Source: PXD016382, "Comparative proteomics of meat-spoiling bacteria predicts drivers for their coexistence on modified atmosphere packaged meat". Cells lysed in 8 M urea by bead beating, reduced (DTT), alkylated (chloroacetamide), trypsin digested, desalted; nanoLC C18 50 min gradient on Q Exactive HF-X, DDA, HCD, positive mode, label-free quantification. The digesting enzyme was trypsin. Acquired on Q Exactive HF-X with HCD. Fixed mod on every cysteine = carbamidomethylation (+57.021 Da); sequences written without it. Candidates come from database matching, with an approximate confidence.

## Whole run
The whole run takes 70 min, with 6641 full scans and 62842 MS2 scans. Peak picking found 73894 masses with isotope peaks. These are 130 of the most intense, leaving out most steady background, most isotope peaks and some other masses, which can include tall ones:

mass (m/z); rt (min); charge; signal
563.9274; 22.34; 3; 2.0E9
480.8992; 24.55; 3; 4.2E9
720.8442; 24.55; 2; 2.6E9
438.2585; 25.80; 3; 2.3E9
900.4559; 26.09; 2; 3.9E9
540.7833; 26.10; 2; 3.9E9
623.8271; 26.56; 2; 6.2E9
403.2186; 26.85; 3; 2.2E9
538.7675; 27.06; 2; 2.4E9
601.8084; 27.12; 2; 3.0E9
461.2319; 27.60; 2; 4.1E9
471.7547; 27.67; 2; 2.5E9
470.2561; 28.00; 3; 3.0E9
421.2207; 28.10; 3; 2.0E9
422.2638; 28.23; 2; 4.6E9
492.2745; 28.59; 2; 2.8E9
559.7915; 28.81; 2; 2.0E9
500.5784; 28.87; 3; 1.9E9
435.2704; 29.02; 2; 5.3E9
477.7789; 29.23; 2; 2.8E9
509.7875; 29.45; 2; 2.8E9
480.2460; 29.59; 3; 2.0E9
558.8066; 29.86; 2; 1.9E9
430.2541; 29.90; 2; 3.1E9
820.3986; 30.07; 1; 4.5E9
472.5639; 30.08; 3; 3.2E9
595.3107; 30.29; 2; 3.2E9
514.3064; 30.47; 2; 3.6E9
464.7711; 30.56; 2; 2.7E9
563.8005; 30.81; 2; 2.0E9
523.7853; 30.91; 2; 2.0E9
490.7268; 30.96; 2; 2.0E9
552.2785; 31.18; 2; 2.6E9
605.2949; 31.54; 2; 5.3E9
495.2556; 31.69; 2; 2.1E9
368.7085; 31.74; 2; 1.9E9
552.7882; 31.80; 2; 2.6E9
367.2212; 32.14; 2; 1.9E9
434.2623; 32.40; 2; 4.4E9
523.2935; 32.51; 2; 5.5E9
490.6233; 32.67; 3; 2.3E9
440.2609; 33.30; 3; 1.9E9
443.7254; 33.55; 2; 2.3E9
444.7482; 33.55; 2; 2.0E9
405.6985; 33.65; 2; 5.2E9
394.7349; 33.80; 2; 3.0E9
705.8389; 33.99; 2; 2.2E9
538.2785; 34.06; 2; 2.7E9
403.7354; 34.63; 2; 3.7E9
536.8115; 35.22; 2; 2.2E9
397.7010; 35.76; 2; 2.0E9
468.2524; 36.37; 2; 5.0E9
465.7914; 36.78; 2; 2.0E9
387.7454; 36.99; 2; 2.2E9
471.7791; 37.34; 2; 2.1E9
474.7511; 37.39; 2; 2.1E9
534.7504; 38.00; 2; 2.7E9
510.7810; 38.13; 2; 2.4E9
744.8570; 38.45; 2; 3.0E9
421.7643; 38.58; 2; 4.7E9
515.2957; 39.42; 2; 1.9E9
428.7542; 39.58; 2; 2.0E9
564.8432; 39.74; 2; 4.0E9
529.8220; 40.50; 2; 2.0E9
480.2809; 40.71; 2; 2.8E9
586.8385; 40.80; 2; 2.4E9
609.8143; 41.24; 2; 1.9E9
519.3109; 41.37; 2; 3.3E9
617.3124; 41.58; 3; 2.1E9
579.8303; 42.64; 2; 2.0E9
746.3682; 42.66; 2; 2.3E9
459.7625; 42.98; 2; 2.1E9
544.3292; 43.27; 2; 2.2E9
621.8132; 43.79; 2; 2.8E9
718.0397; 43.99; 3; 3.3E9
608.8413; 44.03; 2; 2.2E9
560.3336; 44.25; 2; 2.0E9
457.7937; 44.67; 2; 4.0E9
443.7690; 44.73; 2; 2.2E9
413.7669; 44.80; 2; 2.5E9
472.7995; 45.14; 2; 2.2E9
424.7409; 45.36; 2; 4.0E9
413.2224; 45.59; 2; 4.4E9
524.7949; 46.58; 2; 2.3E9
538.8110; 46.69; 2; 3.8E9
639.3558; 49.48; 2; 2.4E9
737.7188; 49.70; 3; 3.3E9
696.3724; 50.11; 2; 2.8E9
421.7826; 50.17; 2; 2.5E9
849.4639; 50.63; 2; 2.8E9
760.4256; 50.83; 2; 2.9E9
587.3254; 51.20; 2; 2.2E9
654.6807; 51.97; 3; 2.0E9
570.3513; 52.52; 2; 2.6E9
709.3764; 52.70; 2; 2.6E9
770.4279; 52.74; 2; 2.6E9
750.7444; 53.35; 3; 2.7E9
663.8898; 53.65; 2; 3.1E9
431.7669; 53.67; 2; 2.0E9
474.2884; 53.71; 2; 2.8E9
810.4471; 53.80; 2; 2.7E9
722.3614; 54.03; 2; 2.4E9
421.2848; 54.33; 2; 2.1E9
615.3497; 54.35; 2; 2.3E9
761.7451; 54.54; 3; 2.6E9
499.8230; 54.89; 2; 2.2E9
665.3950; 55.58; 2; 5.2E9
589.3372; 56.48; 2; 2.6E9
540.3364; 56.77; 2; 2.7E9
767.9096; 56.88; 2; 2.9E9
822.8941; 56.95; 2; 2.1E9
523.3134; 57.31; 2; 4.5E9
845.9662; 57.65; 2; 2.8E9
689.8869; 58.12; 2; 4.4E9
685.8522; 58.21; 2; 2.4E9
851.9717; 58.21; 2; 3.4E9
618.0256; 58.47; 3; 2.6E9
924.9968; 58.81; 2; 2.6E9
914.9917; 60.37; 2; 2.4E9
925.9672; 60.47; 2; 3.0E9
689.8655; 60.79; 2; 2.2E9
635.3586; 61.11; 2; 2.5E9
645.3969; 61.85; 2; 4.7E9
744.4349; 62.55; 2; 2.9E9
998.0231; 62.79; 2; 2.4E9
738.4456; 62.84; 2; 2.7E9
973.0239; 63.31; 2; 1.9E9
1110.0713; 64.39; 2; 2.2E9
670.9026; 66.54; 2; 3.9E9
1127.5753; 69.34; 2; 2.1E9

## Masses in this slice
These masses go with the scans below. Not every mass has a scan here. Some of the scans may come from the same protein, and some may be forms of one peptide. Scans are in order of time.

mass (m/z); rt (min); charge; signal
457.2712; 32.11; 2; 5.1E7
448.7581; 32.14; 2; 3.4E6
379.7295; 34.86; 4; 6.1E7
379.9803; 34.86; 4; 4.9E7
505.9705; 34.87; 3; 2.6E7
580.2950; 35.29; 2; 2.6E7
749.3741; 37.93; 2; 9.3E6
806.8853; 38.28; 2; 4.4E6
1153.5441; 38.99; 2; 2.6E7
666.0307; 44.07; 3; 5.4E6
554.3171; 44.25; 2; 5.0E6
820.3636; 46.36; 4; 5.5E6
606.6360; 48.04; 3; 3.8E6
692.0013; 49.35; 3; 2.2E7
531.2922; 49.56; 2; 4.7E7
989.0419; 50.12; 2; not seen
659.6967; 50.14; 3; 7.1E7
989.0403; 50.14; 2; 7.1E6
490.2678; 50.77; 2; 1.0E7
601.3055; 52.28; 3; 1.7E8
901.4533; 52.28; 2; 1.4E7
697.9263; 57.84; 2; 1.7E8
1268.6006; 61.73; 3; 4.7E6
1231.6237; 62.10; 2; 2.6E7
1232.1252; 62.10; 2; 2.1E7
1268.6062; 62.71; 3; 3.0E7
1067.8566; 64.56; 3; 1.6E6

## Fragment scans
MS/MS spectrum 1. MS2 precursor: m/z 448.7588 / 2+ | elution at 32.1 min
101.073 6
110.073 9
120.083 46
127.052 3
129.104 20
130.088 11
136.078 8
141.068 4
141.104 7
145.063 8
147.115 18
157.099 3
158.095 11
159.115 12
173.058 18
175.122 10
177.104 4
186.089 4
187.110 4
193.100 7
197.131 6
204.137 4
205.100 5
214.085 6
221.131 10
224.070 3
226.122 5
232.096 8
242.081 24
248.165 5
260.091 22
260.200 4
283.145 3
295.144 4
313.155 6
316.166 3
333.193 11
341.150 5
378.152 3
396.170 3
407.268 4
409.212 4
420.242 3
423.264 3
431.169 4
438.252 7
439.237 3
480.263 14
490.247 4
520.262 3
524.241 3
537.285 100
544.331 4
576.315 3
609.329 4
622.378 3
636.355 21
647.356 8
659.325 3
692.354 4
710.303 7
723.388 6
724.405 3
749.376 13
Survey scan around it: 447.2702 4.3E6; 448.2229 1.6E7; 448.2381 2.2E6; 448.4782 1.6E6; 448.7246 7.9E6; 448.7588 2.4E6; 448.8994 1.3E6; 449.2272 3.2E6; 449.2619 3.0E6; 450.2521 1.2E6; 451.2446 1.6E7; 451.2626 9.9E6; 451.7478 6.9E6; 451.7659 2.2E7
Ions assigned:
147.12: y1
260.20: y2
407.27: y3
544.33: y4
490.25: b4
129.10: y1-H2O
130.09: y1-NH3
197.13: a2
101.07: Q immonium
110.07: H immonium
120.08: F immonium
Best match: [-17.0265]-QIQHFLK
Est. probability: 95%
Also possible: -
Likely also present: DGSVGFSAR (2+, m/z 448.22): b2 173.06, y1 175.12, b3 260.09, y3 333.19, y4 480.26, y5 537.29, y6 636.36, y7 723.39

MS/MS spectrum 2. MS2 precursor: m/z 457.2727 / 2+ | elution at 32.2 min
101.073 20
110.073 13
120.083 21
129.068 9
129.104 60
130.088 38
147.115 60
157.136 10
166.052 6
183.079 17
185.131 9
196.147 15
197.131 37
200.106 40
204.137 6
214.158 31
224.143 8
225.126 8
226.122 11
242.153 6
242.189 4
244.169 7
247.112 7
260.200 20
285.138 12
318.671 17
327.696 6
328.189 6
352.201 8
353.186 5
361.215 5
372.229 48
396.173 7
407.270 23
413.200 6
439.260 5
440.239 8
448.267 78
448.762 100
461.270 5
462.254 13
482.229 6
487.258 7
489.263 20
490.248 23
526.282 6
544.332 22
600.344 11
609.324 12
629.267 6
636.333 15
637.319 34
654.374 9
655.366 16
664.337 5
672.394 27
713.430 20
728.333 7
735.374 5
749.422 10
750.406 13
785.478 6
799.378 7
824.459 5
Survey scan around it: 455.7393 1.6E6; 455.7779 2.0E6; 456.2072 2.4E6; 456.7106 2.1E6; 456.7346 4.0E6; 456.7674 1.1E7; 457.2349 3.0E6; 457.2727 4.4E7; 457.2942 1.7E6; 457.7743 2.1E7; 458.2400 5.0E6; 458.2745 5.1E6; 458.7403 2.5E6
Against scan 1, this peptide measures about 17.03 Da heavier. The peaks in common include scan 1's y1, y2, y3 and y4.
Ions assigned:
147.12: y1
260.20: y2
407.27: y3
544.33: y4
672.39: y5
785.48: y6
242.15: b2
129.10: y1-H2O
130.09: y1-NH3
242.19: y2-H2O
655.37: y5-NH3
328.19: y5-NH3^2+
224.14: b2-H2O
225.13: b2-NH3
352.20: b3-H2O
353.19: b3-NH3
489.26: b4-H2O
490.25: b4-NH3
636.33: b5-H2O
637.32: b5-NH3
318.67: b5-H2O^2+
749.42: b6-H2O
750.41: b6-NH3
101.07: a1
214.16: a2
448.27: precursor-H2O^2+
448.76: precursor-NH3^2+
285.14: internal HF
413.20: internal QHF
526.28: internal IQHF
110.07: H immonium
120.08: F immonium
Best match: QIQHFLK
Est. probability: 99%
Also possible: -
Likely also present: IAVM[+15.9949]YDGK (2+, m/z 456.74): b2 185.13, y2 204.14, y4 482.23, y5 629.27, y6 728.33, y7 799.38

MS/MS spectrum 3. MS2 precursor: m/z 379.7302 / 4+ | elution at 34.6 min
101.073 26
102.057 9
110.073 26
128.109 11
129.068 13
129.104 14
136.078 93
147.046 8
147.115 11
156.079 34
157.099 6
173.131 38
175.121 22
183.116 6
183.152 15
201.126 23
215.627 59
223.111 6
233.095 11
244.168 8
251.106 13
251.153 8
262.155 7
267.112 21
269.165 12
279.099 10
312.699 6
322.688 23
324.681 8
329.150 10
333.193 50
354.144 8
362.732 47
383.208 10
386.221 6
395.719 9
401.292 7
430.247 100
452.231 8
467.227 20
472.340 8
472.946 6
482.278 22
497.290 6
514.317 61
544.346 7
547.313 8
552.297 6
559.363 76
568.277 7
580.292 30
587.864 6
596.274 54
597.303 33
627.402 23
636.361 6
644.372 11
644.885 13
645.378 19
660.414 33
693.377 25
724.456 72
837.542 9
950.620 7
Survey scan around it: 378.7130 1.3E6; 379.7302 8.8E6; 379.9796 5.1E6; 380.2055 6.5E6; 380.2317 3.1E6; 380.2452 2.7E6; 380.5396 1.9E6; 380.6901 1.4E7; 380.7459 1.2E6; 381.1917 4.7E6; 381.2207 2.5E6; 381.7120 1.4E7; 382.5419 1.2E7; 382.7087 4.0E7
Ions assigned:
147.12: y1
244.17: y2
514.32: y4
627.40: y5
724.46: y6
362.73: y6^2+
837.54: y7
950.62: y8
544.35: y9^2+
587.86: y10^2+
644.89: y11^2+
472.95: y13^3+
157.10: b2
497.29: y4-NH3
129.10: a2
452.23: internal NSHL
110.07: H immonium
Best match: VGANSHLLPINRPK
Est. probability: 99%
Also possible: -
Likely also present: HESLELPASR (3+, m/z 380.20): y1 175.12, y2 262.16, b2 267.11, y3 333.19, b3 354.14, y4 430.25, b5 596.27

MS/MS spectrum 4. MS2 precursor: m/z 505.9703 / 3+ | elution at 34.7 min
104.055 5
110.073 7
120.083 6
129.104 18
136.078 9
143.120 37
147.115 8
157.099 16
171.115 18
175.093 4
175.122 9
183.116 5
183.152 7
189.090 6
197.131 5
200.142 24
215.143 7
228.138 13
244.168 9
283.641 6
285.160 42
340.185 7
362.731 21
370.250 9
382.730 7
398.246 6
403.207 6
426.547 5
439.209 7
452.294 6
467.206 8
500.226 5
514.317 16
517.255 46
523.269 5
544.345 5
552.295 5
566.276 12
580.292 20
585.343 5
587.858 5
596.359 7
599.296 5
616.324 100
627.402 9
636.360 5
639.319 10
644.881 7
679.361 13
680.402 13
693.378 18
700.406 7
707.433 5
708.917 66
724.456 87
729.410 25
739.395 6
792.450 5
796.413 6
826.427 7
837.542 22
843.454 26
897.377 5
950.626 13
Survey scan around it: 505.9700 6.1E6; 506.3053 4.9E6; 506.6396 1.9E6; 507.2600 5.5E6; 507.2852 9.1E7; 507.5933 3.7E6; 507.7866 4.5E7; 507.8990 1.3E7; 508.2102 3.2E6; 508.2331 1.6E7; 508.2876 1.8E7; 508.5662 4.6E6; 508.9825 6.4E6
Same neutral mass as scan 3, at another charge and at about the same time. Shared peaks include that scan's y5, y6, y6^2+, y7, y8, y9^2+, y10^2+ and y11^2+.
Ions assigned:
147.12: y1
244.17: y2
514.32: y4
627.40: y5
724.46: y6
362.73: y6^2+
837.54: y7
950.63: y8
544.35: y9^2+
587.86: y10^2+
644.88: y11^2+
680.40: y12^2+
708.92: y13^2+
157.10: b2
228.14: b3
566.28: b6
283.64: b6^2+
679.36: b7
340.19: b7^2+
792.45: b8
707.43: y6-NH3
700.41: y13-NH3^2+
129.10: a2
200.14: a3
110.07: H immonium
Best match: VGANSHLLPINRPK
Est. probability: 99%
Also possible: -

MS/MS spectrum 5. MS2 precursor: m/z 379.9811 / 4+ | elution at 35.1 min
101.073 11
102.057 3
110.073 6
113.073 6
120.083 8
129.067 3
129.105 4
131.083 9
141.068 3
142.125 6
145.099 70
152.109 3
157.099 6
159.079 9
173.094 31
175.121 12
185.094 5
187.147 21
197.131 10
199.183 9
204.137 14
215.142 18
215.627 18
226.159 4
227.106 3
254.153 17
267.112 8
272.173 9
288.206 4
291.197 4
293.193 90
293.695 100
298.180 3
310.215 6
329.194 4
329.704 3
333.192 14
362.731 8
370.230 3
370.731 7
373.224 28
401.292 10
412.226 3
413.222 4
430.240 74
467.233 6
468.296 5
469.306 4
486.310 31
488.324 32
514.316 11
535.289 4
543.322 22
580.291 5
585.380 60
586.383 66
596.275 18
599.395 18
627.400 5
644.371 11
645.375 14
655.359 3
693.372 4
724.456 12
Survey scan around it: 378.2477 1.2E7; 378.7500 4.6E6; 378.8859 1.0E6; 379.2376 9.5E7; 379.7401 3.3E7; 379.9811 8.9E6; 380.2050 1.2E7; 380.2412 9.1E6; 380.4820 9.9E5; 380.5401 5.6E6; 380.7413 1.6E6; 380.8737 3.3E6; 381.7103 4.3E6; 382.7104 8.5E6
Ions assigned:
514.32: y4
627.40: y5
724.46: y6
362.73: y6^2+
157.10: b2
226.16: y2-H2O
129.11: a2
110.07: H immonium
Best match: VGANSHLLPINRPK via the M+1 peak
Est. probability: 80%
Also possible: -

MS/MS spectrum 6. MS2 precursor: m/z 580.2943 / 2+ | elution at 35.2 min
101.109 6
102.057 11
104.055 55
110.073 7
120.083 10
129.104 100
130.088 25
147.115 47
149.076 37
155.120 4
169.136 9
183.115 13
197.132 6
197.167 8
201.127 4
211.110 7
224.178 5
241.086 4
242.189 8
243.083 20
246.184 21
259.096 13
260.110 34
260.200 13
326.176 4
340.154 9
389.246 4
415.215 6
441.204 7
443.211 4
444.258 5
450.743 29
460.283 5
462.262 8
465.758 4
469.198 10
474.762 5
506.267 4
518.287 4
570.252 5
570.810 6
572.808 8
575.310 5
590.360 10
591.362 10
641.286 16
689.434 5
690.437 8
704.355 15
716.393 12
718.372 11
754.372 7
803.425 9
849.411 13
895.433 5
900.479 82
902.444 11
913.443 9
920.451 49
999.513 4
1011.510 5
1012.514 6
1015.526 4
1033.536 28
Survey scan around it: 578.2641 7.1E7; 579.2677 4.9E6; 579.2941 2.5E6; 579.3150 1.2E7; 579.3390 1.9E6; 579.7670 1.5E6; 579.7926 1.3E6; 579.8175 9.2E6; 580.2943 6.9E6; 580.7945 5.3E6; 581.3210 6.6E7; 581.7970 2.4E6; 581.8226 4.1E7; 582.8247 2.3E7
Ions assigned:
147.12: y1
260.20: y2
460.28: y4
575.31: y5
704.36: y6
803.43: y7
900.48: y8
450.74: y8^2+
260.11: b2
129.10: y1-H2O
130.09: y1-NH3
242.19: y2-H2O
1011.51: y9-NH3
243.08: b2-NH3
326.18: internal PVE
441.20: internal PVED
641.29: internal PVEDEA
101.11: K immonium
102.06: E immonium
104.06: M immonium
1012.51: y9-NH3 isotope
Best match: MQPVEDEAIK
Est. probability: 99%
Also possible: -

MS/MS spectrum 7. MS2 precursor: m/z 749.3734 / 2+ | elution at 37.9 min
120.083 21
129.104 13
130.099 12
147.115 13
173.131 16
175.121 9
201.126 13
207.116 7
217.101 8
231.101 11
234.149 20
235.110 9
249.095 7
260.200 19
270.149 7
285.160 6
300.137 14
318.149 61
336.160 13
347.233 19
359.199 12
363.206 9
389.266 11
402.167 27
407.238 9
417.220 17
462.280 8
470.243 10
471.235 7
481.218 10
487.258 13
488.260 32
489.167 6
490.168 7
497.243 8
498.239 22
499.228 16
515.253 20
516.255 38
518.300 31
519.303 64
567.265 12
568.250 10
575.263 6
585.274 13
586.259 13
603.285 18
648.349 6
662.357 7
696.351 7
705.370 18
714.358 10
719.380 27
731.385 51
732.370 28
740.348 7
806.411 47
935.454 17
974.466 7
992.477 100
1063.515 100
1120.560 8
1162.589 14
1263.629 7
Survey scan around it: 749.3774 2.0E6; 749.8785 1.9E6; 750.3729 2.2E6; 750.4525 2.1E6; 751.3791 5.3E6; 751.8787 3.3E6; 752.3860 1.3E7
Ions assigned:
175.12: y1
662.36: y6
719.38: y7
806.41: y8
935.45: y9
992.48: y10
1063.52: y11
1162.59: y12
1263.63: y13
235.11: b2
336.16: b3
487.26: y4-NH3
974.47: y10-H2O
217.10: b2-H2O
318.15: b3-H2O
417.22: b4-H2O
488.26: b5-H2O
207.12: a2
173.13: internal TV-CO
201.13: internal TV
359.20: internal STVA
120.08: F immonium
Best match: FSTVAGESGSADTLR
Est. probability: 99%
Also possible: -

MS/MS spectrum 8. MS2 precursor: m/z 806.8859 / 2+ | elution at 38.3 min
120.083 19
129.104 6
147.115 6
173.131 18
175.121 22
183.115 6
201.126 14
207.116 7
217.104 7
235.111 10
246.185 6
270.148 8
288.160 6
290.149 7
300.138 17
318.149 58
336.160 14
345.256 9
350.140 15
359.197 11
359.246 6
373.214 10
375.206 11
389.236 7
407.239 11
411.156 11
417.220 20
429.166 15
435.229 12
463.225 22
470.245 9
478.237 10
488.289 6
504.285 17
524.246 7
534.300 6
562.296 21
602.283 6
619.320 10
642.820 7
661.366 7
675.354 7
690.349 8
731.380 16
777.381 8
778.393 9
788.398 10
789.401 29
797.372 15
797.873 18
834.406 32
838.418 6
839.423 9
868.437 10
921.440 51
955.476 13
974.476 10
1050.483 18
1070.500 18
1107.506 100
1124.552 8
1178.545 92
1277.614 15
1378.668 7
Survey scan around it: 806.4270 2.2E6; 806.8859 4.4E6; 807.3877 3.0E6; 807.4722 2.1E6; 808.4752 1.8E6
Relative to scan 7, this peptide measures about 115.03 Da heavier. The peaks in common include that scan's b2 and b3. Moved by the same mass: that scan's y1 to 290.15 (y2 here), y6 to 777.38 (y7 here), y7 to 834.41 (y8 here), y8 to 921.44 (y9 here), y9 to 1050.48 (y10 here).
Ions assigned:
290.15: y2
504.29: y4
690.35: y6
777.38: y7
834.41: y8
921.44: y9
1050.48: y10
1107.51: y11
1178.55: y12
1277.61: y13
1378.67: y14
235.11: b2
336.16: b3
435.23: b4
602.28: y5-NH3
318.15: b3-H2O
417.22: b4-H2O
207.12: a2
173.13: internal TV-CO
183.12: internal TV-H2O
201.13: internal TV
270.15: internal STV-H2O
288.16: internal STV
359.20: internal STVA
120.08: F immonium
Best match: FSTVAGESGSADTLRD
Est. probability: 99%
Also possible: -

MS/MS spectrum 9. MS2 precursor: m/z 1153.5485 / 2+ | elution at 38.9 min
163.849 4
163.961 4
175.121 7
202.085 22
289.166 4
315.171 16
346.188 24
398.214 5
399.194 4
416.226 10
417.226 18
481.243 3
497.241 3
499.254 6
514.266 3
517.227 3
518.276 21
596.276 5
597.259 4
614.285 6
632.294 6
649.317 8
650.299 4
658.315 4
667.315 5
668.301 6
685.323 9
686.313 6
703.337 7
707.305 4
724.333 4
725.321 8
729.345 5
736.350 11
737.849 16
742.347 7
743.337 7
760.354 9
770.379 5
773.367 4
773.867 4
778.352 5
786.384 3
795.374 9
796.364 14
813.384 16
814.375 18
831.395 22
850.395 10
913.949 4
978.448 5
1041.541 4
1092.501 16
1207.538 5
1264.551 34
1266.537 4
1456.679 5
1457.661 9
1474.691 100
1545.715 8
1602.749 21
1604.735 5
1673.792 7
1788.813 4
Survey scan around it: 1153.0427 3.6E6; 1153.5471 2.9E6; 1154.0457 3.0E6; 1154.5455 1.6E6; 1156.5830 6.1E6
Ions assigned:
175.12: y1
289.17: y2
346.19: y3
417.23: y4
518.28: y5
649.32: y6
736.35: y7
850.40: y8
978.45: y9
1092.50: y10
1207.54: y11
1264.55: y12
1474.69: y14
737.85: y14^2+
1545.72: y15
773.37: y15^2+
1602.75: y16
1673.79: y17
1788.81: y18
202.09: b2
315.17: b3
632.29: b6
703.34: b7
760.35: b8
831.40: b9
1041.54: b11
1456.68: y14-H2O
1457.66: y14-NH3
399.19: b4-NH3
499.25: b5-H2O
614.29: b6-H2O
685.32: b7-H2O
686.31: b7-NH3
742.35: b8-H2O
743.34: b8-NH3
813.38: b9-H2O
814.38: b9-NH3
497.24: internal PIGDN
773.87: y15^2+ isotope
Best match: SNLTTDAGAPIGDNQNSMTAGNR via the M+1 peak
Est. probability: 99%
Also possible: -

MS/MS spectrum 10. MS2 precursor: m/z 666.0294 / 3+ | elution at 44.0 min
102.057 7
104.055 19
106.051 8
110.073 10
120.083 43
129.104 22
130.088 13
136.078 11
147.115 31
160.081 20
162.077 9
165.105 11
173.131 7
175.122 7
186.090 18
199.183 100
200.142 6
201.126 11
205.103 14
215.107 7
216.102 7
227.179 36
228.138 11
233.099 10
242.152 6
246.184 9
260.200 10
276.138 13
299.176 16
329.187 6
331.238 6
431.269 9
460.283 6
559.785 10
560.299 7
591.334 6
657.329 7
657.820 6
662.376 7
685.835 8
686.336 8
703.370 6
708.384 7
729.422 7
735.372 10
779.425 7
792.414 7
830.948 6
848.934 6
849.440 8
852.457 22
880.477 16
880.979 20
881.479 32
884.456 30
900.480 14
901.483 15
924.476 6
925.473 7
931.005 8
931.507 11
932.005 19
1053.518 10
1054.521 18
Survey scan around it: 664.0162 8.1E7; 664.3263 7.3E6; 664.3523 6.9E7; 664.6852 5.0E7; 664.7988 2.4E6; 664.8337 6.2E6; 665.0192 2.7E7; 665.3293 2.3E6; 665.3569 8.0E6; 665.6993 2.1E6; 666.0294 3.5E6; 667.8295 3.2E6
Ions assigned:
147.12: y1
260.20: y2
331.24: y3
460.28: y4
900.48: y8
227.18: b2
924.48: b17^2+
129.10: y1-H2O
130.09: y1-NH3
199.18: a2
299.18: internal IAN
102.06: E immonium
104.06: M immonium
110.07: H immonium
901.48: y8 isotope
Best match: LIANIVGHM[+15.9949]Q[+0.9840]PVEDEAIK via the M+2 peak
Est. probability: 55%
Also possible: LIAN[+0.9840]IVGHM[+15.9949]QPVEDEAIK via the M+2 peak - 25%; LIANIVGHM[+15.9949]QPVEDEAIK via the M+3 peak - 10%
The extra dalton could be deamidation or an isotope peak.

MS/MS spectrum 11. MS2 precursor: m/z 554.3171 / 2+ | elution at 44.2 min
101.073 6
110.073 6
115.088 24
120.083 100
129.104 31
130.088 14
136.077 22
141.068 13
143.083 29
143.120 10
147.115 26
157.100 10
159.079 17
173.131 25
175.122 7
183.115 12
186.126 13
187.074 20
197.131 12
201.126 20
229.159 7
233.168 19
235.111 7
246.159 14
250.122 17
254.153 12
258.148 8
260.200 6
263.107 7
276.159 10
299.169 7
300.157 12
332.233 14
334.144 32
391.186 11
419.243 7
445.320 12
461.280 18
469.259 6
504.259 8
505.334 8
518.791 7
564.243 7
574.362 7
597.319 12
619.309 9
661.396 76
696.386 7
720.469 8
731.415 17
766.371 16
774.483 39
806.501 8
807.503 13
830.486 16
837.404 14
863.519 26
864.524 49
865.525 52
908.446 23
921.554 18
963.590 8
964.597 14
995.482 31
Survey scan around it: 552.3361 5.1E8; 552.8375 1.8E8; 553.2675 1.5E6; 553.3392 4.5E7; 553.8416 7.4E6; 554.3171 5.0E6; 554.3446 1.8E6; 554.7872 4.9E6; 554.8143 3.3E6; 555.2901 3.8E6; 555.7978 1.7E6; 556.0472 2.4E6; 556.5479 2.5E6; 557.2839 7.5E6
Ions assigned:
147.12: y1
332.23: y3
445.32: y4
574.36: y5
661.40: y6
774.48: y7
921.55: y8
461.28: y8^2+
518.79: y9^2+
187.07: b2
334.14: b3
129.10: y1-H2O
130.09: y1-NH3
159.08: a2
300.16: internal EIG
120.08: F immonium
Best match: ADFLSEIGKK
Est. probability: 90%
Also possible: -
Likely also present: ISAAFDIDEK (2+, m/z 554.79): b2 201.13, y2 276.16, y3 391.19, y6 766.37, y7 837.40, y8 908.45, y9 995.48

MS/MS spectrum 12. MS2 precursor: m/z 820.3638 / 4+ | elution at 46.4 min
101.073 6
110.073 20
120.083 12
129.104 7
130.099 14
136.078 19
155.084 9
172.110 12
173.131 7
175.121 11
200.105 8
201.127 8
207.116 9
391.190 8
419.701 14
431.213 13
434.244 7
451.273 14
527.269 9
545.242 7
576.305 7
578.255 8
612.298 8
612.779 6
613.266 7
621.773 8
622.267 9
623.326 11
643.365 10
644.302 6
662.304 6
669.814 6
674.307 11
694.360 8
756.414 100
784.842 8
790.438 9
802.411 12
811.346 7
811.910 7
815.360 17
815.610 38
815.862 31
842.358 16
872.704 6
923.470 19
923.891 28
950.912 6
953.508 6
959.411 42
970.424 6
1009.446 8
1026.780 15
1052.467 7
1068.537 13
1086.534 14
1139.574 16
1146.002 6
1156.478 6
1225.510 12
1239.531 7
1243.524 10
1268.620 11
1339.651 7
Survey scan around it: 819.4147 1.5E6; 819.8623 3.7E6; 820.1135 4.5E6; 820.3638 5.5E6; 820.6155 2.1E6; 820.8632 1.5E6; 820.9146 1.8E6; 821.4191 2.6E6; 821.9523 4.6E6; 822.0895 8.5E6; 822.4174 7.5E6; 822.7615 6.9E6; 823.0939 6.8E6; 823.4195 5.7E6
Ions assigned:
175.12: y1
451.27: y3
623.33: y5
694.36: y6
923.47: y8
1086.53: y9
612.30: y10^2+
669.81: y11^2+
784.84: y13^2+
842.36: y14^2+
923.89: y15^2+
959.41: y16^2+
1052.47: y18^2+
1239.53: y22^2+
200.11: b2
434.24: y3-NH3
545.24: b5-H2O
391.19: b7-H2O^2+
419.70: b8-H2O^2+
970.42: b9-NH3
1156.48: b11-NH3
578.26: b11-H2O^2+
1243.52: b12-NH3
621.77: b12-H2O^2+
622.27: b12-NH3^2+
101.07: a1
172.11: a2
815.36: precursor-H2O^4+
815.61: precursor-NH3^4+
110.07: H immonium
120.08: F immonium
136.08: Y immonium
815.86: precursor-NH3^4+ isotope
Best match: QASFEVHGMADSVAYDDDDHYTQAGDLYR via the M+2 peak
Est. probability: 99%
Also possible: -

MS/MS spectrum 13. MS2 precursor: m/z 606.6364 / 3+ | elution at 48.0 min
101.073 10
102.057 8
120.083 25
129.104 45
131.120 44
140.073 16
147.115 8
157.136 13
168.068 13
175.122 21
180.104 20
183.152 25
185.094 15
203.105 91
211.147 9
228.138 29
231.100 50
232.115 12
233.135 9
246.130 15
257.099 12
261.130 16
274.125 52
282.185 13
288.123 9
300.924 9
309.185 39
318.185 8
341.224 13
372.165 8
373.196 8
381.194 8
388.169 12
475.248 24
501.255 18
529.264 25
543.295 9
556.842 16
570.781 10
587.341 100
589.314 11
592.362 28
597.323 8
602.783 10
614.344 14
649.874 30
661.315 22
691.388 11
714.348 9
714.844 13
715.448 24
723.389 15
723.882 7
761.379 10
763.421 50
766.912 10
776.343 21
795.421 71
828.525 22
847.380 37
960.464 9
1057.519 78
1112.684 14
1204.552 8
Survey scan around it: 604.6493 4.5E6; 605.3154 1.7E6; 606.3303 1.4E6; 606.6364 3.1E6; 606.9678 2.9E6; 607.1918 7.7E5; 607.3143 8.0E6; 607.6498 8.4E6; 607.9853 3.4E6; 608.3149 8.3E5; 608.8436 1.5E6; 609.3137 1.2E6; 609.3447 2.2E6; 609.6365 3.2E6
Ions assigned:
175.12: y1
475.25: y3
661.32: y5
776.34: y6
847.38: y7
960.46: y8
1057.52: y9
529.26: y9^2+
1204.55: y10
602.78: y10^2+
274.13: b2
373.20: b3
501.26: b4
614.34: b5
761.38: b6
570.78: y10-CH4SO^2+
714.35: y12-H2O^2+
714.84: y12-NH3^2+
246.13: a2
282.19: internal PLA
341.22: internal VQI
388.17: internal CVQ
101.07: Q immonium
Best match: LCVQIM[+15.9949]PLADADHYR
Est. probability: 99%
Also possible: -

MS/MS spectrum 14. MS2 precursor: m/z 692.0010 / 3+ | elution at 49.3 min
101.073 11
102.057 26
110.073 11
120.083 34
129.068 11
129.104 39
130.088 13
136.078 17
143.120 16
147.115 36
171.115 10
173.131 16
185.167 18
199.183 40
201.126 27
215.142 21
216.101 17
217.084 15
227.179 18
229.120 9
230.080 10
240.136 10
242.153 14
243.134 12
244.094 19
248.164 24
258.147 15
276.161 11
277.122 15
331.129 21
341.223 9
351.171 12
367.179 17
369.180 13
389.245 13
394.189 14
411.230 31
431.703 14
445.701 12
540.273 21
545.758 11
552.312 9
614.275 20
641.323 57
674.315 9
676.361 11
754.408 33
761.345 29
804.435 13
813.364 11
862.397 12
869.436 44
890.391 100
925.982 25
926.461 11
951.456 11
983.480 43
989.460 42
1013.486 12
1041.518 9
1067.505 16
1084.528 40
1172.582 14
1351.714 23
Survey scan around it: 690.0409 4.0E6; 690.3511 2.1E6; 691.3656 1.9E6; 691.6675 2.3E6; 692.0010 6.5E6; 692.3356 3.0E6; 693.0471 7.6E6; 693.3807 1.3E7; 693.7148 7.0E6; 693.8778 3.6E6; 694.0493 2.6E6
Ions assigned:
147.12: y1
248.16: y2
411.23: y3
540.27: y4
641.32: y5
754.41: y6
869.44: y7
983.48: y8
1084.53: y9
129.07: b2
394.19: b5
614.28: b7
761.35: b8
890.39: b9
445.70: b9^2+
989.46: b10
545.76: b11^2+
129.10: y1-H2O
130.09: y1-NH3
1067.51: y9-NH3
101.07: a2
862.40: a9
173.13: internal VT-CO
201.13: internal VT
215.14: internal LT
216.10: internal TN
229.12: internal EV
230.08: internal ND
277.12: internal FE
331.13: internal TND
102.06: E immonium
110.07: H immonium
120.08: F immonium
136.08: Y immonium
Best match: GAGAHGYFEVTNDLTEYTK via the M+1 peak
Est. probability: 99%
Also possible: -

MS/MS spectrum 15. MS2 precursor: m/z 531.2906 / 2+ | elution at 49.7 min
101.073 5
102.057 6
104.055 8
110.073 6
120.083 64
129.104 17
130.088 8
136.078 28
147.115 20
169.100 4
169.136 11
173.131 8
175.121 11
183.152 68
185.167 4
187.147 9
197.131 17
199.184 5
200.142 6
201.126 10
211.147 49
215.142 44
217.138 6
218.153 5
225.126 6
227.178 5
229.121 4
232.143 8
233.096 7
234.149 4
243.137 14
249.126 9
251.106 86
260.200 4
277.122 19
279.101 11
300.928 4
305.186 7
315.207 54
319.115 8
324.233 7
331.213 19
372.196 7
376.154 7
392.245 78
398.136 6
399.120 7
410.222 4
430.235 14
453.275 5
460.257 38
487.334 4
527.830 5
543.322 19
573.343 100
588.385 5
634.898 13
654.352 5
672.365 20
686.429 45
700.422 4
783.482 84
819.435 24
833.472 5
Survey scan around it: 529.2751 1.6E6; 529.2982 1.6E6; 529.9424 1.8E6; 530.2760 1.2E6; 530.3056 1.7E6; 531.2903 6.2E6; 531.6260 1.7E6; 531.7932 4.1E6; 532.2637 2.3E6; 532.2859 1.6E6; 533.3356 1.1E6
Ions assigned:
175.12: y1
232.14: y2
331.21: y3
460.26: y4
573.34: y5
686.43: y6
783.48: y7
392.25: y7^2+
279.10: b2
376.15: b3
251.11: a2
183.15: internal PL-CO
199.18: internal LI-CO
201.13: internal EV-CO
211.15: internal PL
227.18: internal LI
229.12: internal EV
324.23: internal PLI
453.28: internal PLIE
102.06: E immonium
136.08: Y immonium
Best match: DYPLIEVGR
Est. probability: 98%
Also possible: -
Likely also present: ELFEIDPAK (2+, m/z 531.28): y1 147.12, y2 218.15, b2 243.14, y3 315.21, y4 430.24, y5 543.32, y6 672.37, y7 819.44

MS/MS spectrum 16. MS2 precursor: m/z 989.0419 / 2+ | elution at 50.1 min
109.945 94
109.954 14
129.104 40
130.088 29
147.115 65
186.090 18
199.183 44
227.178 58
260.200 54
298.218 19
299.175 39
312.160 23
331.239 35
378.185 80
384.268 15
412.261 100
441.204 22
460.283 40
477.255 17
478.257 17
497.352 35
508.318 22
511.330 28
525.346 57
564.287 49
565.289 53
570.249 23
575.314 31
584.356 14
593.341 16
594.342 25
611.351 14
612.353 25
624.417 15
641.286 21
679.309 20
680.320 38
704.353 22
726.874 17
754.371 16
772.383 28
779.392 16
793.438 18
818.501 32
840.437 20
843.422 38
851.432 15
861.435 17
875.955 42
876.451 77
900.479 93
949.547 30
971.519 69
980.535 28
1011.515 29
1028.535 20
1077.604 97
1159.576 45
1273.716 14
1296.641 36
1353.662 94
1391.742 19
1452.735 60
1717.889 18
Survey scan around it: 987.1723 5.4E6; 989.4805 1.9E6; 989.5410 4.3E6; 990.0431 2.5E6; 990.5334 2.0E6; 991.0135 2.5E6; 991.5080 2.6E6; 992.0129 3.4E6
Against scan 6, the neutral mass is about 817.50 Da heavier. The peaks in common include scan 6's y1, y2, y4, y5, y6 and y8. Shifted by that mass: that scan's b2 to 1077.60 (b10 here).
Ions assigned:
147.12: y1
260.20: y2
331.24: y3
460.28: y4
575.31: y5
704.35: y6
900.48: y8
1028.54: y9
1159.58: y10
1296.64: y11
1353.66: y12
1452.74: y13
726.87: y13^2+
840.44: y15^2+
875.96: y16^2+
227.18: b2
298.22: b3
412.26: b4
525.35: b5
624.42: b6
818.50: b8
949.55: b9
1077.60: b10
1273.72: b12
1717.89: b16
129.10: y1-H2O
130.09: y1-NH3
1011.52: y9-NH3
508.32: b5-NH3
199.18: a2
384.27: a4
497.35: a5
980.54: precursor-NH3^2+
186.09: internal AN
299.18: internal IAN
441.20: internal PVED
570.25: internal PVEDE
641.29: internal PVEDEA
876.45: y16^2+ isotope
Best match: LIANIVGHMQPVEDEAIK
Est. probability: 99%
Also possible: -

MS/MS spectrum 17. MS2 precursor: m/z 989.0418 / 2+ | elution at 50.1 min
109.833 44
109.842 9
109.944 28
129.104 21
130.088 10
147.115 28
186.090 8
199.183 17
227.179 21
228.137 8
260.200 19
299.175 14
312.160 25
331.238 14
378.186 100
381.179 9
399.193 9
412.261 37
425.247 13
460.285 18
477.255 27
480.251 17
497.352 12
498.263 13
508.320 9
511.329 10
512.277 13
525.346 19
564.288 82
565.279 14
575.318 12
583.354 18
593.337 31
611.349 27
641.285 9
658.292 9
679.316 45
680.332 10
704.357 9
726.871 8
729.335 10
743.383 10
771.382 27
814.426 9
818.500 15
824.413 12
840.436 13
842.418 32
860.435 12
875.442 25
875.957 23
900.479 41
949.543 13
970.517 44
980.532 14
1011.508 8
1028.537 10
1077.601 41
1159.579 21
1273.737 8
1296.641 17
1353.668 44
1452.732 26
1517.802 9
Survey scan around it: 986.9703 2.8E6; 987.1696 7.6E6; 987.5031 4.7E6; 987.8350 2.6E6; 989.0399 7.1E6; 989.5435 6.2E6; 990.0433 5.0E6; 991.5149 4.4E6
Same precursor as scan 16 and at about the same time. Shared peaks include that scan's y9, y10, y11, y12, y13, y13^2+, y15^2+ and y16^2+.
Ions assigned:
147.12: y1
260.20: y2
331.24: y3
460.29: y4
575.32: y5
704.36: y6
900.48: y8
1028.54: y9
1159.58: y10
1296.64: y11
1353.67: y12
1452.73: y13
726.87: y13^2+
840.44: y15^2+
875.96: y16^2+
227.18: b2
412.26: b4
525.35: b5
818.50: b8
949.54: b9
1077.60: b10
1273.74: b12
1517.80: b14
129.10: y1-H2O
130.09: y1-NH3
1011.51: y9-NH3
508.32: b5-NH3
199.18: a2
497.35: a5
980.53: precursor-NH3^2+
299.18: internal IAN
641.29: internal PVEDEA
Best match: LIANIVGHMQPVEDEAIK
Est. probability: 99%
Also possible: -

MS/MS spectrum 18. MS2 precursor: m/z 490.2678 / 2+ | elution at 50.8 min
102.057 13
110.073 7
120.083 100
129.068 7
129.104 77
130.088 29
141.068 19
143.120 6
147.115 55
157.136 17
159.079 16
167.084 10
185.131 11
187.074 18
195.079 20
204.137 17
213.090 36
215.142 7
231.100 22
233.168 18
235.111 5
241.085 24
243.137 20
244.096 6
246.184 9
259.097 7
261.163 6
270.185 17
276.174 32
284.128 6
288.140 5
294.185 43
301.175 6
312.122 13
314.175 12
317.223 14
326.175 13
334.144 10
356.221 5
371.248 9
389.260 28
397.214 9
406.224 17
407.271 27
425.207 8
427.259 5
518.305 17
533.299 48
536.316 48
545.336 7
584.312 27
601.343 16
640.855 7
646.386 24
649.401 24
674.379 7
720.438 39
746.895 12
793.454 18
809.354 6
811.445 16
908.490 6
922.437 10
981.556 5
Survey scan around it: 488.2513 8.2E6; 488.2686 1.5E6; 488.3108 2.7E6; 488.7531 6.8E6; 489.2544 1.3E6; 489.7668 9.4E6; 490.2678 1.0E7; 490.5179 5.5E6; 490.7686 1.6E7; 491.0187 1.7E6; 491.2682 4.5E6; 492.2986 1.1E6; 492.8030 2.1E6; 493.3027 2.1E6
Relative to scan 11, the neutral mass is about 128.10 Da lighter. Shared peaks include scan 11's b2, b3 and y1. Shifted by that mass: scan 11's y3 to 204.14 (y2 here), y4 to 317.22 (y3 here), y6 to 533.30 (y5 here), y7 to 646.39 (y6 here), y8 to 793.45 (y7 here).
Ions assigned:
147.12: y1
204.14: y2
317.22: y3
533.30: y5
646.39: y6
793.45: y7
908.49: y8
187.07: b2
334.14: b3
129.10: y1-H2O
130.09: y1-NH3
159.08: a2
102.06: E immonium
120.08: F immonium
Best match: ADFLSEIGK
Est. probability: 90%
Also possible: -
Likely also present: EEALELFK (2+, m/z 489.76): b2 259.10, y2 294.19, y3 407.27, y4 536.32, y5 649.40, y6 720.44

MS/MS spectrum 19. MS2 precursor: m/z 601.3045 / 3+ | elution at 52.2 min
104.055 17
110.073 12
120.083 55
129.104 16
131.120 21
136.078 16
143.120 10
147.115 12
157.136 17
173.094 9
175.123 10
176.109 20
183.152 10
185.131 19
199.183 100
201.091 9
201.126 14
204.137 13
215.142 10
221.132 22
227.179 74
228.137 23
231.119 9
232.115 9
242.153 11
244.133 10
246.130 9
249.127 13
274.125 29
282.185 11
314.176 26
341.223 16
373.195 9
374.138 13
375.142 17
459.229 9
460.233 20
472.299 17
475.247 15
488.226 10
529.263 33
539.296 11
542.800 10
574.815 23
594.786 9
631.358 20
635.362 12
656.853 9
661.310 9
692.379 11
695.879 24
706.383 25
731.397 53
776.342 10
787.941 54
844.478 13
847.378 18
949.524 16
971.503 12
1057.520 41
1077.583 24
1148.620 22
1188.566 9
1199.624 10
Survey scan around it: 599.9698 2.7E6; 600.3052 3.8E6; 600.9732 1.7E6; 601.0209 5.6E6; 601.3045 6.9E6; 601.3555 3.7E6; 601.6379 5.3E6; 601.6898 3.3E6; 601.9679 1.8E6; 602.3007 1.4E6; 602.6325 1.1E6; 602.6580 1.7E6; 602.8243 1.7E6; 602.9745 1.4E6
Relative to scan 13, this peptide measures about 16.00 Da lighter. Recurring here: scan 13's b3, y1, y3, y5, y6, y7, y9 and y9^2+. Moved by the same mass, divided by the ion's charge: scan 13's y10 to 1188.57, y10^2+ to 594.79.
Ions assigned:
175.12: y1
475.25: y3
661.31: y5
776.34: y6
847.38: y7
1057.52: y9
529.26: y9^2+
1188.57: y10
594.79: y10^2+
274.13: b2
373.20: b3
246.13: a2
104.06: M immonium
110.07: H immonium
136.08: Y immonium
Best match: LCVQIMPLADADHYR
Est. probability: 99%
Also possible: -
Likely also present: ILIAEIAGAGEKYPLSR (3+, m/z 601.02): b2 227.18, y5 635.36, y8 949.52, y10 1077.58, y11 1148.62

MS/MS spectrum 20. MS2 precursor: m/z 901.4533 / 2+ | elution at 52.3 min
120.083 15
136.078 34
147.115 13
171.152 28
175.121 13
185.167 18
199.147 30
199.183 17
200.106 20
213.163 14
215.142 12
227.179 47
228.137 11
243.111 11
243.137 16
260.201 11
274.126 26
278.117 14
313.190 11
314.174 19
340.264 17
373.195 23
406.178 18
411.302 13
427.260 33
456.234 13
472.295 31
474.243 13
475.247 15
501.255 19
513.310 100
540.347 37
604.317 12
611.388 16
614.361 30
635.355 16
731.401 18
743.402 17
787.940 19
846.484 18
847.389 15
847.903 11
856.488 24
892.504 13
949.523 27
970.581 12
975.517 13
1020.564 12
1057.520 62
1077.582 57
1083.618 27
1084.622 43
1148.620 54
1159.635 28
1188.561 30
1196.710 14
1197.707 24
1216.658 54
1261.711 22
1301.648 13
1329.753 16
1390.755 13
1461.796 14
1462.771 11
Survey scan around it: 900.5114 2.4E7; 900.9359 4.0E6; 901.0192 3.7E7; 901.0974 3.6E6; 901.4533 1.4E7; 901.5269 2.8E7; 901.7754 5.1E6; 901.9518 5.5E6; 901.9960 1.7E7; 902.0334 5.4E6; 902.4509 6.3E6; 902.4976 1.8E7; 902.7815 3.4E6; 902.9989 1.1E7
Same neutral mass as scan 19, in a different charge state and at about the same time. Shared peaks include that scan's b2, b3, y1, y3, y9 and y10.
Ions assigned:
175.12: y1
475.25: y3
1057.52: y9
1188.56: y10
1301.65: y11
274.13: b2
373.20: b3
501.26: b4
136.08: Y immonium
Best match: LCVQIMPLADADHYR
Est. probability: 99%
Also possible: -
Likely also present: VVYNQINLLETPPTAK (2+, m/z 900.51): y1 147.12, b2 199.15, y5 513.31, b5 604.32, y6 614.36, y7 743.40, y8 856.49, y10 1083.62, y11 1196.71

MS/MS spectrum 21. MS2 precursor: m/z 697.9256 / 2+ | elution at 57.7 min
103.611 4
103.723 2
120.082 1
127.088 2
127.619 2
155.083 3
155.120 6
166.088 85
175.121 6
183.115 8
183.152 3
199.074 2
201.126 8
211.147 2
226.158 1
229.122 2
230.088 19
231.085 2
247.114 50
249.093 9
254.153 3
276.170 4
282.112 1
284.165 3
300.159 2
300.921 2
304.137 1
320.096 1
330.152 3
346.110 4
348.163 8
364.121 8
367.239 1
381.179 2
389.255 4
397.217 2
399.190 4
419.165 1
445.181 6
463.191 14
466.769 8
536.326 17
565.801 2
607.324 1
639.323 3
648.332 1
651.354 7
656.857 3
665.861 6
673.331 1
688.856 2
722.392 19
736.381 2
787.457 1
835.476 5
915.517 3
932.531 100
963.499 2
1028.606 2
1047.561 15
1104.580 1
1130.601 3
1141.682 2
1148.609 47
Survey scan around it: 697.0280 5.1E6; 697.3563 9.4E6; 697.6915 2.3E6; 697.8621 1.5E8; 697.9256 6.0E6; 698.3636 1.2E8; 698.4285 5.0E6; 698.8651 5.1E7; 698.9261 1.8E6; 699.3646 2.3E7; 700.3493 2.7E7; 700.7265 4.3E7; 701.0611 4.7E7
Ions assigned:
787.46: y7
915.52: y8
1028.61: y9
1141.68: y10
155.08: b2
254.15: b3
367.24: b4
127.09: a2
226.16: a3
Best match: GPVLIQDVALLEK
Est. probability: 90%
Also possible: -
Likely also present: VM[+15.9949]TDPIADFLTR (2+, m/z 697.86): y1 175.12, b2 247.11, y2 276.17, b3 348.16, y3 389.26, b4 463.19, y4 536.33, y5 651.35, b6 673.33, y6 722.39, y7 835.48, y8 932.53, y9 1047.56, y10 1148.61

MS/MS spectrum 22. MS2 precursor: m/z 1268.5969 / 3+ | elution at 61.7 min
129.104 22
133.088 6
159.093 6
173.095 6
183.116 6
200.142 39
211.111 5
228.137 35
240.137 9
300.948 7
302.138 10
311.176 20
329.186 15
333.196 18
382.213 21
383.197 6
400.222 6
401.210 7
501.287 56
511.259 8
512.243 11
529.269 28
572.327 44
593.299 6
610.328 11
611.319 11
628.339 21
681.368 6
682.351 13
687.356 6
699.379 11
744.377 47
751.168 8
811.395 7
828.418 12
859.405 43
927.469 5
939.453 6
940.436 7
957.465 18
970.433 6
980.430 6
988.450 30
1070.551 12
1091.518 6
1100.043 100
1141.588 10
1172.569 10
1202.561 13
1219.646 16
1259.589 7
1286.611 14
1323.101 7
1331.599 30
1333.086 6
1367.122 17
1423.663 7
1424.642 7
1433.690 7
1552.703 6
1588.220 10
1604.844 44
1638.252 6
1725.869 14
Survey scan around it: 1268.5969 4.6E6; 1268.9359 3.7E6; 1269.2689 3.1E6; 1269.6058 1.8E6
Ions assigned:
333.20: y2
501.29: y4
572.33: y5
687.36: y6
744.38: y7
859.41: y8
988.45: y9
1172.57: y11
1286.61: y12
1433.69: y13
1202.56: y21^2+
1259.59: y22^2+
1331.60: y24^2+
1367.12: y25^2+
1423.66: y26^2+
1552.70: y28^2+
1588.22: y29^2+
228.14: b2
329.19: b3
400.22: b4
529.27: b5
628.34: b6
699.38: b7
828.42: b8
957.47: b9
1070.55: b10
1141.59: b11
129.10: y1-H2O
970.43: y9-H2O
1323.10: y24-NH3^2+
211.11: b2-NH3
311.18: b3-H2O
382.21: b4-H2O
383.20: b4-NH3
511.26: b5-H2O
512.24: b5-NH3
610.33: b6-H2O
611.32: b6-NH3
681.37: b7-H2O
682.35: b7-NH3
811.40: b8-NH3
939.45: b9-H2O
940.44: b9-NH3
200.14: a2
173.10: internal TA
240.14: internal APA
302.14: internal TAE
401.21: internal TAEV
159.09: W immonium
Best match: NLTAEVAEELAGSNPDYHTEDLFNAIEN[+0.9840]GDAPAWK via the M+1 peak
Est. probability: 90%
Also possible: -

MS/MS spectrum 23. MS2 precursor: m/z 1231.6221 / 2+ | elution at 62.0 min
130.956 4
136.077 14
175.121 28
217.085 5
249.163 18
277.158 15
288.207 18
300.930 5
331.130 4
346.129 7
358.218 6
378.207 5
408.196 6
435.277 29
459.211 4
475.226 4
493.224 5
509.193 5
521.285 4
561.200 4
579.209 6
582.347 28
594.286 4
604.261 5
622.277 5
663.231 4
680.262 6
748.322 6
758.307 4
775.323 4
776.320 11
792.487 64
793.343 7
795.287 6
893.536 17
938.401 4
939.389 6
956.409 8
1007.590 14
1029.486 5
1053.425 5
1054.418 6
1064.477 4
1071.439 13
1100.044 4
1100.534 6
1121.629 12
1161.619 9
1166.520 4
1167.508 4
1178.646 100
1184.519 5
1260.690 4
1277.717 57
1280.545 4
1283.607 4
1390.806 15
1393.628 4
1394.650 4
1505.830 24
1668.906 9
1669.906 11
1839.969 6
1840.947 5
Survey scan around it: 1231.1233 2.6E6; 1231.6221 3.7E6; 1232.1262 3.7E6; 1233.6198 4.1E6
Ions assigned:
175.12: y1
288.21: y2
435.28: y3
582.35: y4
792.49: y6
893.54: y7
1121.63: y9
1178.65: y10
1277.72: y11
1390.81: y12
1505.83: y13
1668.91: y14
1839.97: y16
277.16: b2
378.21: b3
622.28: b5
793.34: b7
956.41: b8
1071.44: b9
1184.52: b10
1283.61: b11
1161.62: y10-NH3
1260.69: y11-NH3
475.23: b4-H2O
776.32: b7-NH3
938.40: b8-H2O
939.39: b8-NH3
1053.43: b9-H2O
1054.42: b9-NH3
1166.52: b10-H2O
1167.51: b10-NH3
249.16: a2
594.29: a5
217.09: internal TD
346.13: internal TDE
358.22: internal PIF
509.19: internal YTDE
136.08: Y immonium
1669.91: y14 isotope
Best match: LYTDEGNYDIVGNNTPIFFIR via the M+1 peak
Est. probability: 99%
Also possible: -

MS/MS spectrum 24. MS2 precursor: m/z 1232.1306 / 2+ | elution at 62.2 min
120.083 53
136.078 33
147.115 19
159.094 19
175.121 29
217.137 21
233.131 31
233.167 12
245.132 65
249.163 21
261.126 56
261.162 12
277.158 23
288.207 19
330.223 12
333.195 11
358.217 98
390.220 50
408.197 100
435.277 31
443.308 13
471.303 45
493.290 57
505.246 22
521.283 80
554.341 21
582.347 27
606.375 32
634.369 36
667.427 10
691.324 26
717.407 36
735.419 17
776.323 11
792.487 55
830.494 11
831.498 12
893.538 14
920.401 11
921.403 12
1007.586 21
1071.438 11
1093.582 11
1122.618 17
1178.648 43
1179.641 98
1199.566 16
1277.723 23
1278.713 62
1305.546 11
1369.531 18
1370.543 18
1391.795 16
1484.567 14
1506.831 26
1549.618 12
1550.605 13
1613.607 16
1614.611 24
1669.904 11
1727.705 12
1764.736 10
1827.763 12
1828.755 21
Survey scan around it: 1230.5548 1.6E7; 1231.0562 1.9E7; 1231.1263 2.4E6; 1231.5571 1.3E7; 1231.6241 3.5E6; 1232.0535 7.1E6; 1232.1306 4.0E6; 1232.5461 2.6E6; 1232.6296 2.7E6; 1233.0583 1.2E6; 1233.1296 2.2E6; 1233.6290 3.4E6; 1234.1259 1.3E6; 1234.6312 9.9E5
Ions assigned:
175.12: y1
288.21: y2
435.28: y3
582.35: y4
792.49: y6
893.54: y7
1007.59: y8
1122.62: y9
1179.64: y10
1391.80: y12
277.16: b2
1071.44: b9
776.32: b7-NH3
249.16: a2
358.22: internal PIF
120.08: F immonium
136.08: Y immonium
Best match: LYTDEGNYDIVGN[+0.9840]NTPIFFIR via the M+1 peak
Est. probability: 80%
Also possible: LYTDEGNYDIVGNN[+0.9840]TPIFFIR via the M+1 peak - 5%

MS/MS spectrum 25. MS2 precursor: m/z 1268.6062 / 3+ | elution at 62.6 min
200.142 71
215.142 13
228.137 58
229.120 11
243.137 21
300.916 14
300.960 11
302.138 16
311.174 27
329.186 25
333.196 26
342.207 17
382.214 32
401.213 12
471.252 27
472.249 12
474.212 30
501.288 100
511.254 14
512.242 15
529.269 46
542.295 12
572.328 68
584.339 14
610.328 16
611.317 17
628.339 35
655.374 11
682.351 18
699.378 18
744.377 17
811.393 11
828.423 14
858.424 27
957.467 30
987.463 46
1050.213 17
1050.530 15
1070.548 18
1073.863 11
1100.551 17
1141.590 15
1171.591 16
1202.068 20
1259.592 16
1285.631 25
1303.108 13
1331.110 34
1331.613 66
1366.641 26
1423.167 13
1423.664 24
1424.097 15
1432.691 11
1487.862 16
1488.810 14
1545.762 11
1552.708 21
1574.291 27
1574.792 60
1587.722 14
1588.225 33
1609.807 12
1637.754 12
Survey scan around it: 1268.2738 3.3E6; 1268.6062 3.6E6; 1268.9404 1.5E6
Ions assigned:
333.20: y2
501.29: y4
572.33: y5
744.38: y7
858.42: y8
987.46: y9
1100.55: y10
1171.59: y11
1432.69: y13
1202.07: y21^2+
1303.11: y23^2+
1331.61: y24^2+
1423.66: y26^2+
1552.71: y28^2+
1588.23: y29^2+
1637.75: y30^2+
228.14: b2
329.19: b3
529.27: b5
628.34: b6
699.38: b7
828.42: b8
957.47: b9
1070.55: b10
1141.59: b11
1285.63: b13
1259.59: b23^2+
311.17: b3-H2O
382.21: b4-H2O
511.25: b5-H2O
512.24: b5-NH3
610.33: b6-H2O
611.32: b6-NH3
682.35: b7-NH3
811.39: b8-NH3
200.14: a2
215.14: internal LT
229.12: internal EV
243.14: internal EL
302.14: internal TAE
Best match: NLTAEVAEELAGSN[+0.9840]PDYHTEDLFNAIENGDAPAWK via the M+1 peak
Est. probability: 75%
Also possible: NLTAEVAEELAGSNPDYHTEDLFNAIENGDAPAWK via the M+2 peak - 15%
The extra dalton could be deamidation or an isotope peak.

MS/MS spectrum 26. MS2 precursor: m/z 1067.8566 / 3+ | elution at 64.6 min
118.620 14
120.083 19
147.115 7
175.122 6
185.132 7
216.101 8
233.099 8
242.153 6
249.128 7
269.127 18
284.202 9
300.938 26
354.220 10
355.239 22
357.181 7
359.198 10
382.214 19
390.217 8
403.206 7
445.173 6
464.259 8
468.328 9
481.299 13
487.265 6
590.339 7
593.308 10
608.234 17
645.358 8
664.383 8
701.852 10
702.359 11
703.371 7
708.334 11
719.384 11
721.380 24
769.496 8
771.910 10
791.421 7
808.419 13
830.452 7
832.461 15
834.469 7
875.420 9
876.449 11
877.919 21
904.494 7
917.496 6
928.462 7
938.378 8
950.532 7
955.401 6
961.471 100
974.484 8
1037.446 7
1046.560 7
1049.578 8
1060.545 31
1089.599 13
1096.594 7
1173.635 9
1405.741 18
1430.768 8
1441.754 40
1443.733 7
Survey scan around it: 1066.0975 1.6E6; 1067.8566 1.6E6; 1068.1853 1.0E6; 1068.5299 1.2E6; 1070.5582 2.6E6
Ions assigned:
147.12: y1
359.20: y3
593.31: y5
708.33: y6
961.47: y9
1060.55: y10
1173.64: y11
1441.75: y14
721.38: y14^2+
771.91: y15^2+
216.10: b2
445.17: b4
608.23: b5
955.40: b8
1037.45: b9-NH3
269.13: internal PGN
357.18: internal VEQ
382.21: internal PGNI
403.21: internal FTPG
120.08: F immonium
Best match: NTDNYFAEVEQVTFTPGNIVPGVDFSPDK via the M+1 peak
Est. probability: 90%
Also possible: -

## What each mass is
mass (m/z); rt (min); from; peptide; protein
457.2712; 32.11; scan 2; QIQHFLK; Catalase (A0AAW9JRT4)
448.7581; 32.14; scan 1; [-17.0265]-QIQHFLK; Catalase (A0AAW9JRT4)
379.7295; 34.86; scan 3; VGANSHLLPINRPK; Catalase (A0AAW9JRT4)
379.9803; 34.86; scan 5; VGANSHLLPINRPK via the M+1 peak (uncertain); Catalase (A0AAW9JRT4), if the peptide is right
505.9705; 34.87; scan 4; VGANSHLLPINRPK; Catalase (A0AAW9JRT4)
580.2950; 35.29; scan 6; MQPVEDEAIK; Catalase (A0AAW9JRT4)
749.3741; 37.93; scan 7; FSTVAGESGSADTLR; Catalase (A0AAW9JRT4)
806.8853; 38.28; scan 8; FSTVAGESGSADTLRD; Catalase (A0AAW9JRT4)
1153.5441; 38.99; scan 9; SNLTTDAGAPIGDNQNSMTAGNR via the M+1 peak; Catalase (A0AAW9JRT4)
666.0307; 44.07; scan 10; LIANIVGHM[+15.9949]Q[+0.9840]PVEDEAIK via the M+2 peak (uncertain); Catalase (A0AAW9JRT4)
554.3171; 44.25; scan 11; ADFLSEIGKK; Catalase (A0AAW9JRT4)
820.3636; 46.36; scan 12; QASFEVHGMADSVAYDDDDHYTQAGDLYR via the M+2 peak; Catalase (A0AAW9JRT4)
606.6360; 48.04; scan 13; LCVQIM[+15.9949]PLADADHYR; Catalase (A0AAW9JRT4)
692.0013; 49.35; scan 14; GAGAHGYFEVTNDLTEYTK via the M+1 peak; Catalase (A0AAW9JRT4)
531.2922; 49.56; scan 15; DYPLIEVGR; Catalase (A0AAW9JRT4)
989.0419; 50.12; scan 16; LIANIVGHMQPVEDEAIK; Catalase (A0AAW9JRT4)
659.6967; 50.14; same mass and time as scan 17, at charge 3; LIANIVGHMQPVEDEAIK; Catalase (A0AAW9JRT4)
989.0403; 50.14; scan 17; LIANIVGHMQPVEDEAIK; Catalase (A0AAW9JRT4)
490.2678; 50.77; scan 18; ADFLSEIGK; Catalase (A0AAW9JRT4)
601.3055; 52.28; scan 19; LCVQIMPLADADHYR; Catalase (A0AAW9JRT4)
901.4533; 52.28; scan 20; LCVQIMPLADADHYR; Catalase (A0AAW9JRT4)
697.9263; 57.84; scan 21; GPVLIQDVALLEK; Catalase (A0AAW9JRT4)
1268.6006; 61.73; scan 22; NLTAEVAEELAGSNPDYHTEDLFNAIEN[+0.9840]GDAPAWK via the M+1 peak; Catalase (A0AAW9JRT4)
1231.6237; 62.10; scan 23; LYTDEGNYDIVGNNTPIFFIR via the M+1 peak; Catalase (A0AAW9JRT4)
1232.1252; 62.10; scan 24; LYTDEGNYDIVGN[+0.9840]NTPIFFIR via the M+1 peak (uncertain); Catalase (A0AAW9JRT4)
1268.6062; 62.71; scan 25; NLTAEVAEELAGSN[+0.9840]PDYHTEDLFNAIENGDAPAWK via the M+1 peak (uncertain); Catalase (A0AAW9JRT4)
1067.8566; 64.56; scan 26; NTDNYFAEVEQVTFTPGNIVPGVDFSPDK via the M+1 peak; Catalase (A0AAW9JRT4)

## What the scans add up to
- Scans 1, 2, 3, 4, 6, 7, 8, 9, 10, 11, 12, 13, 14, 15, 16, 17, 18, 19, 20, 21, 22, 23, 24, 25 and 26: 17 peptides of Catalase (RAK27_11075, A0AAW9JRT4). These scans cover residues 10-45, 63-91, 98-113, 121-141, 229-278, 292-300, 306-334, 351-364, 404-432, 442-459 and 462-468 of its 485 residues. Scan 5 may belong here too.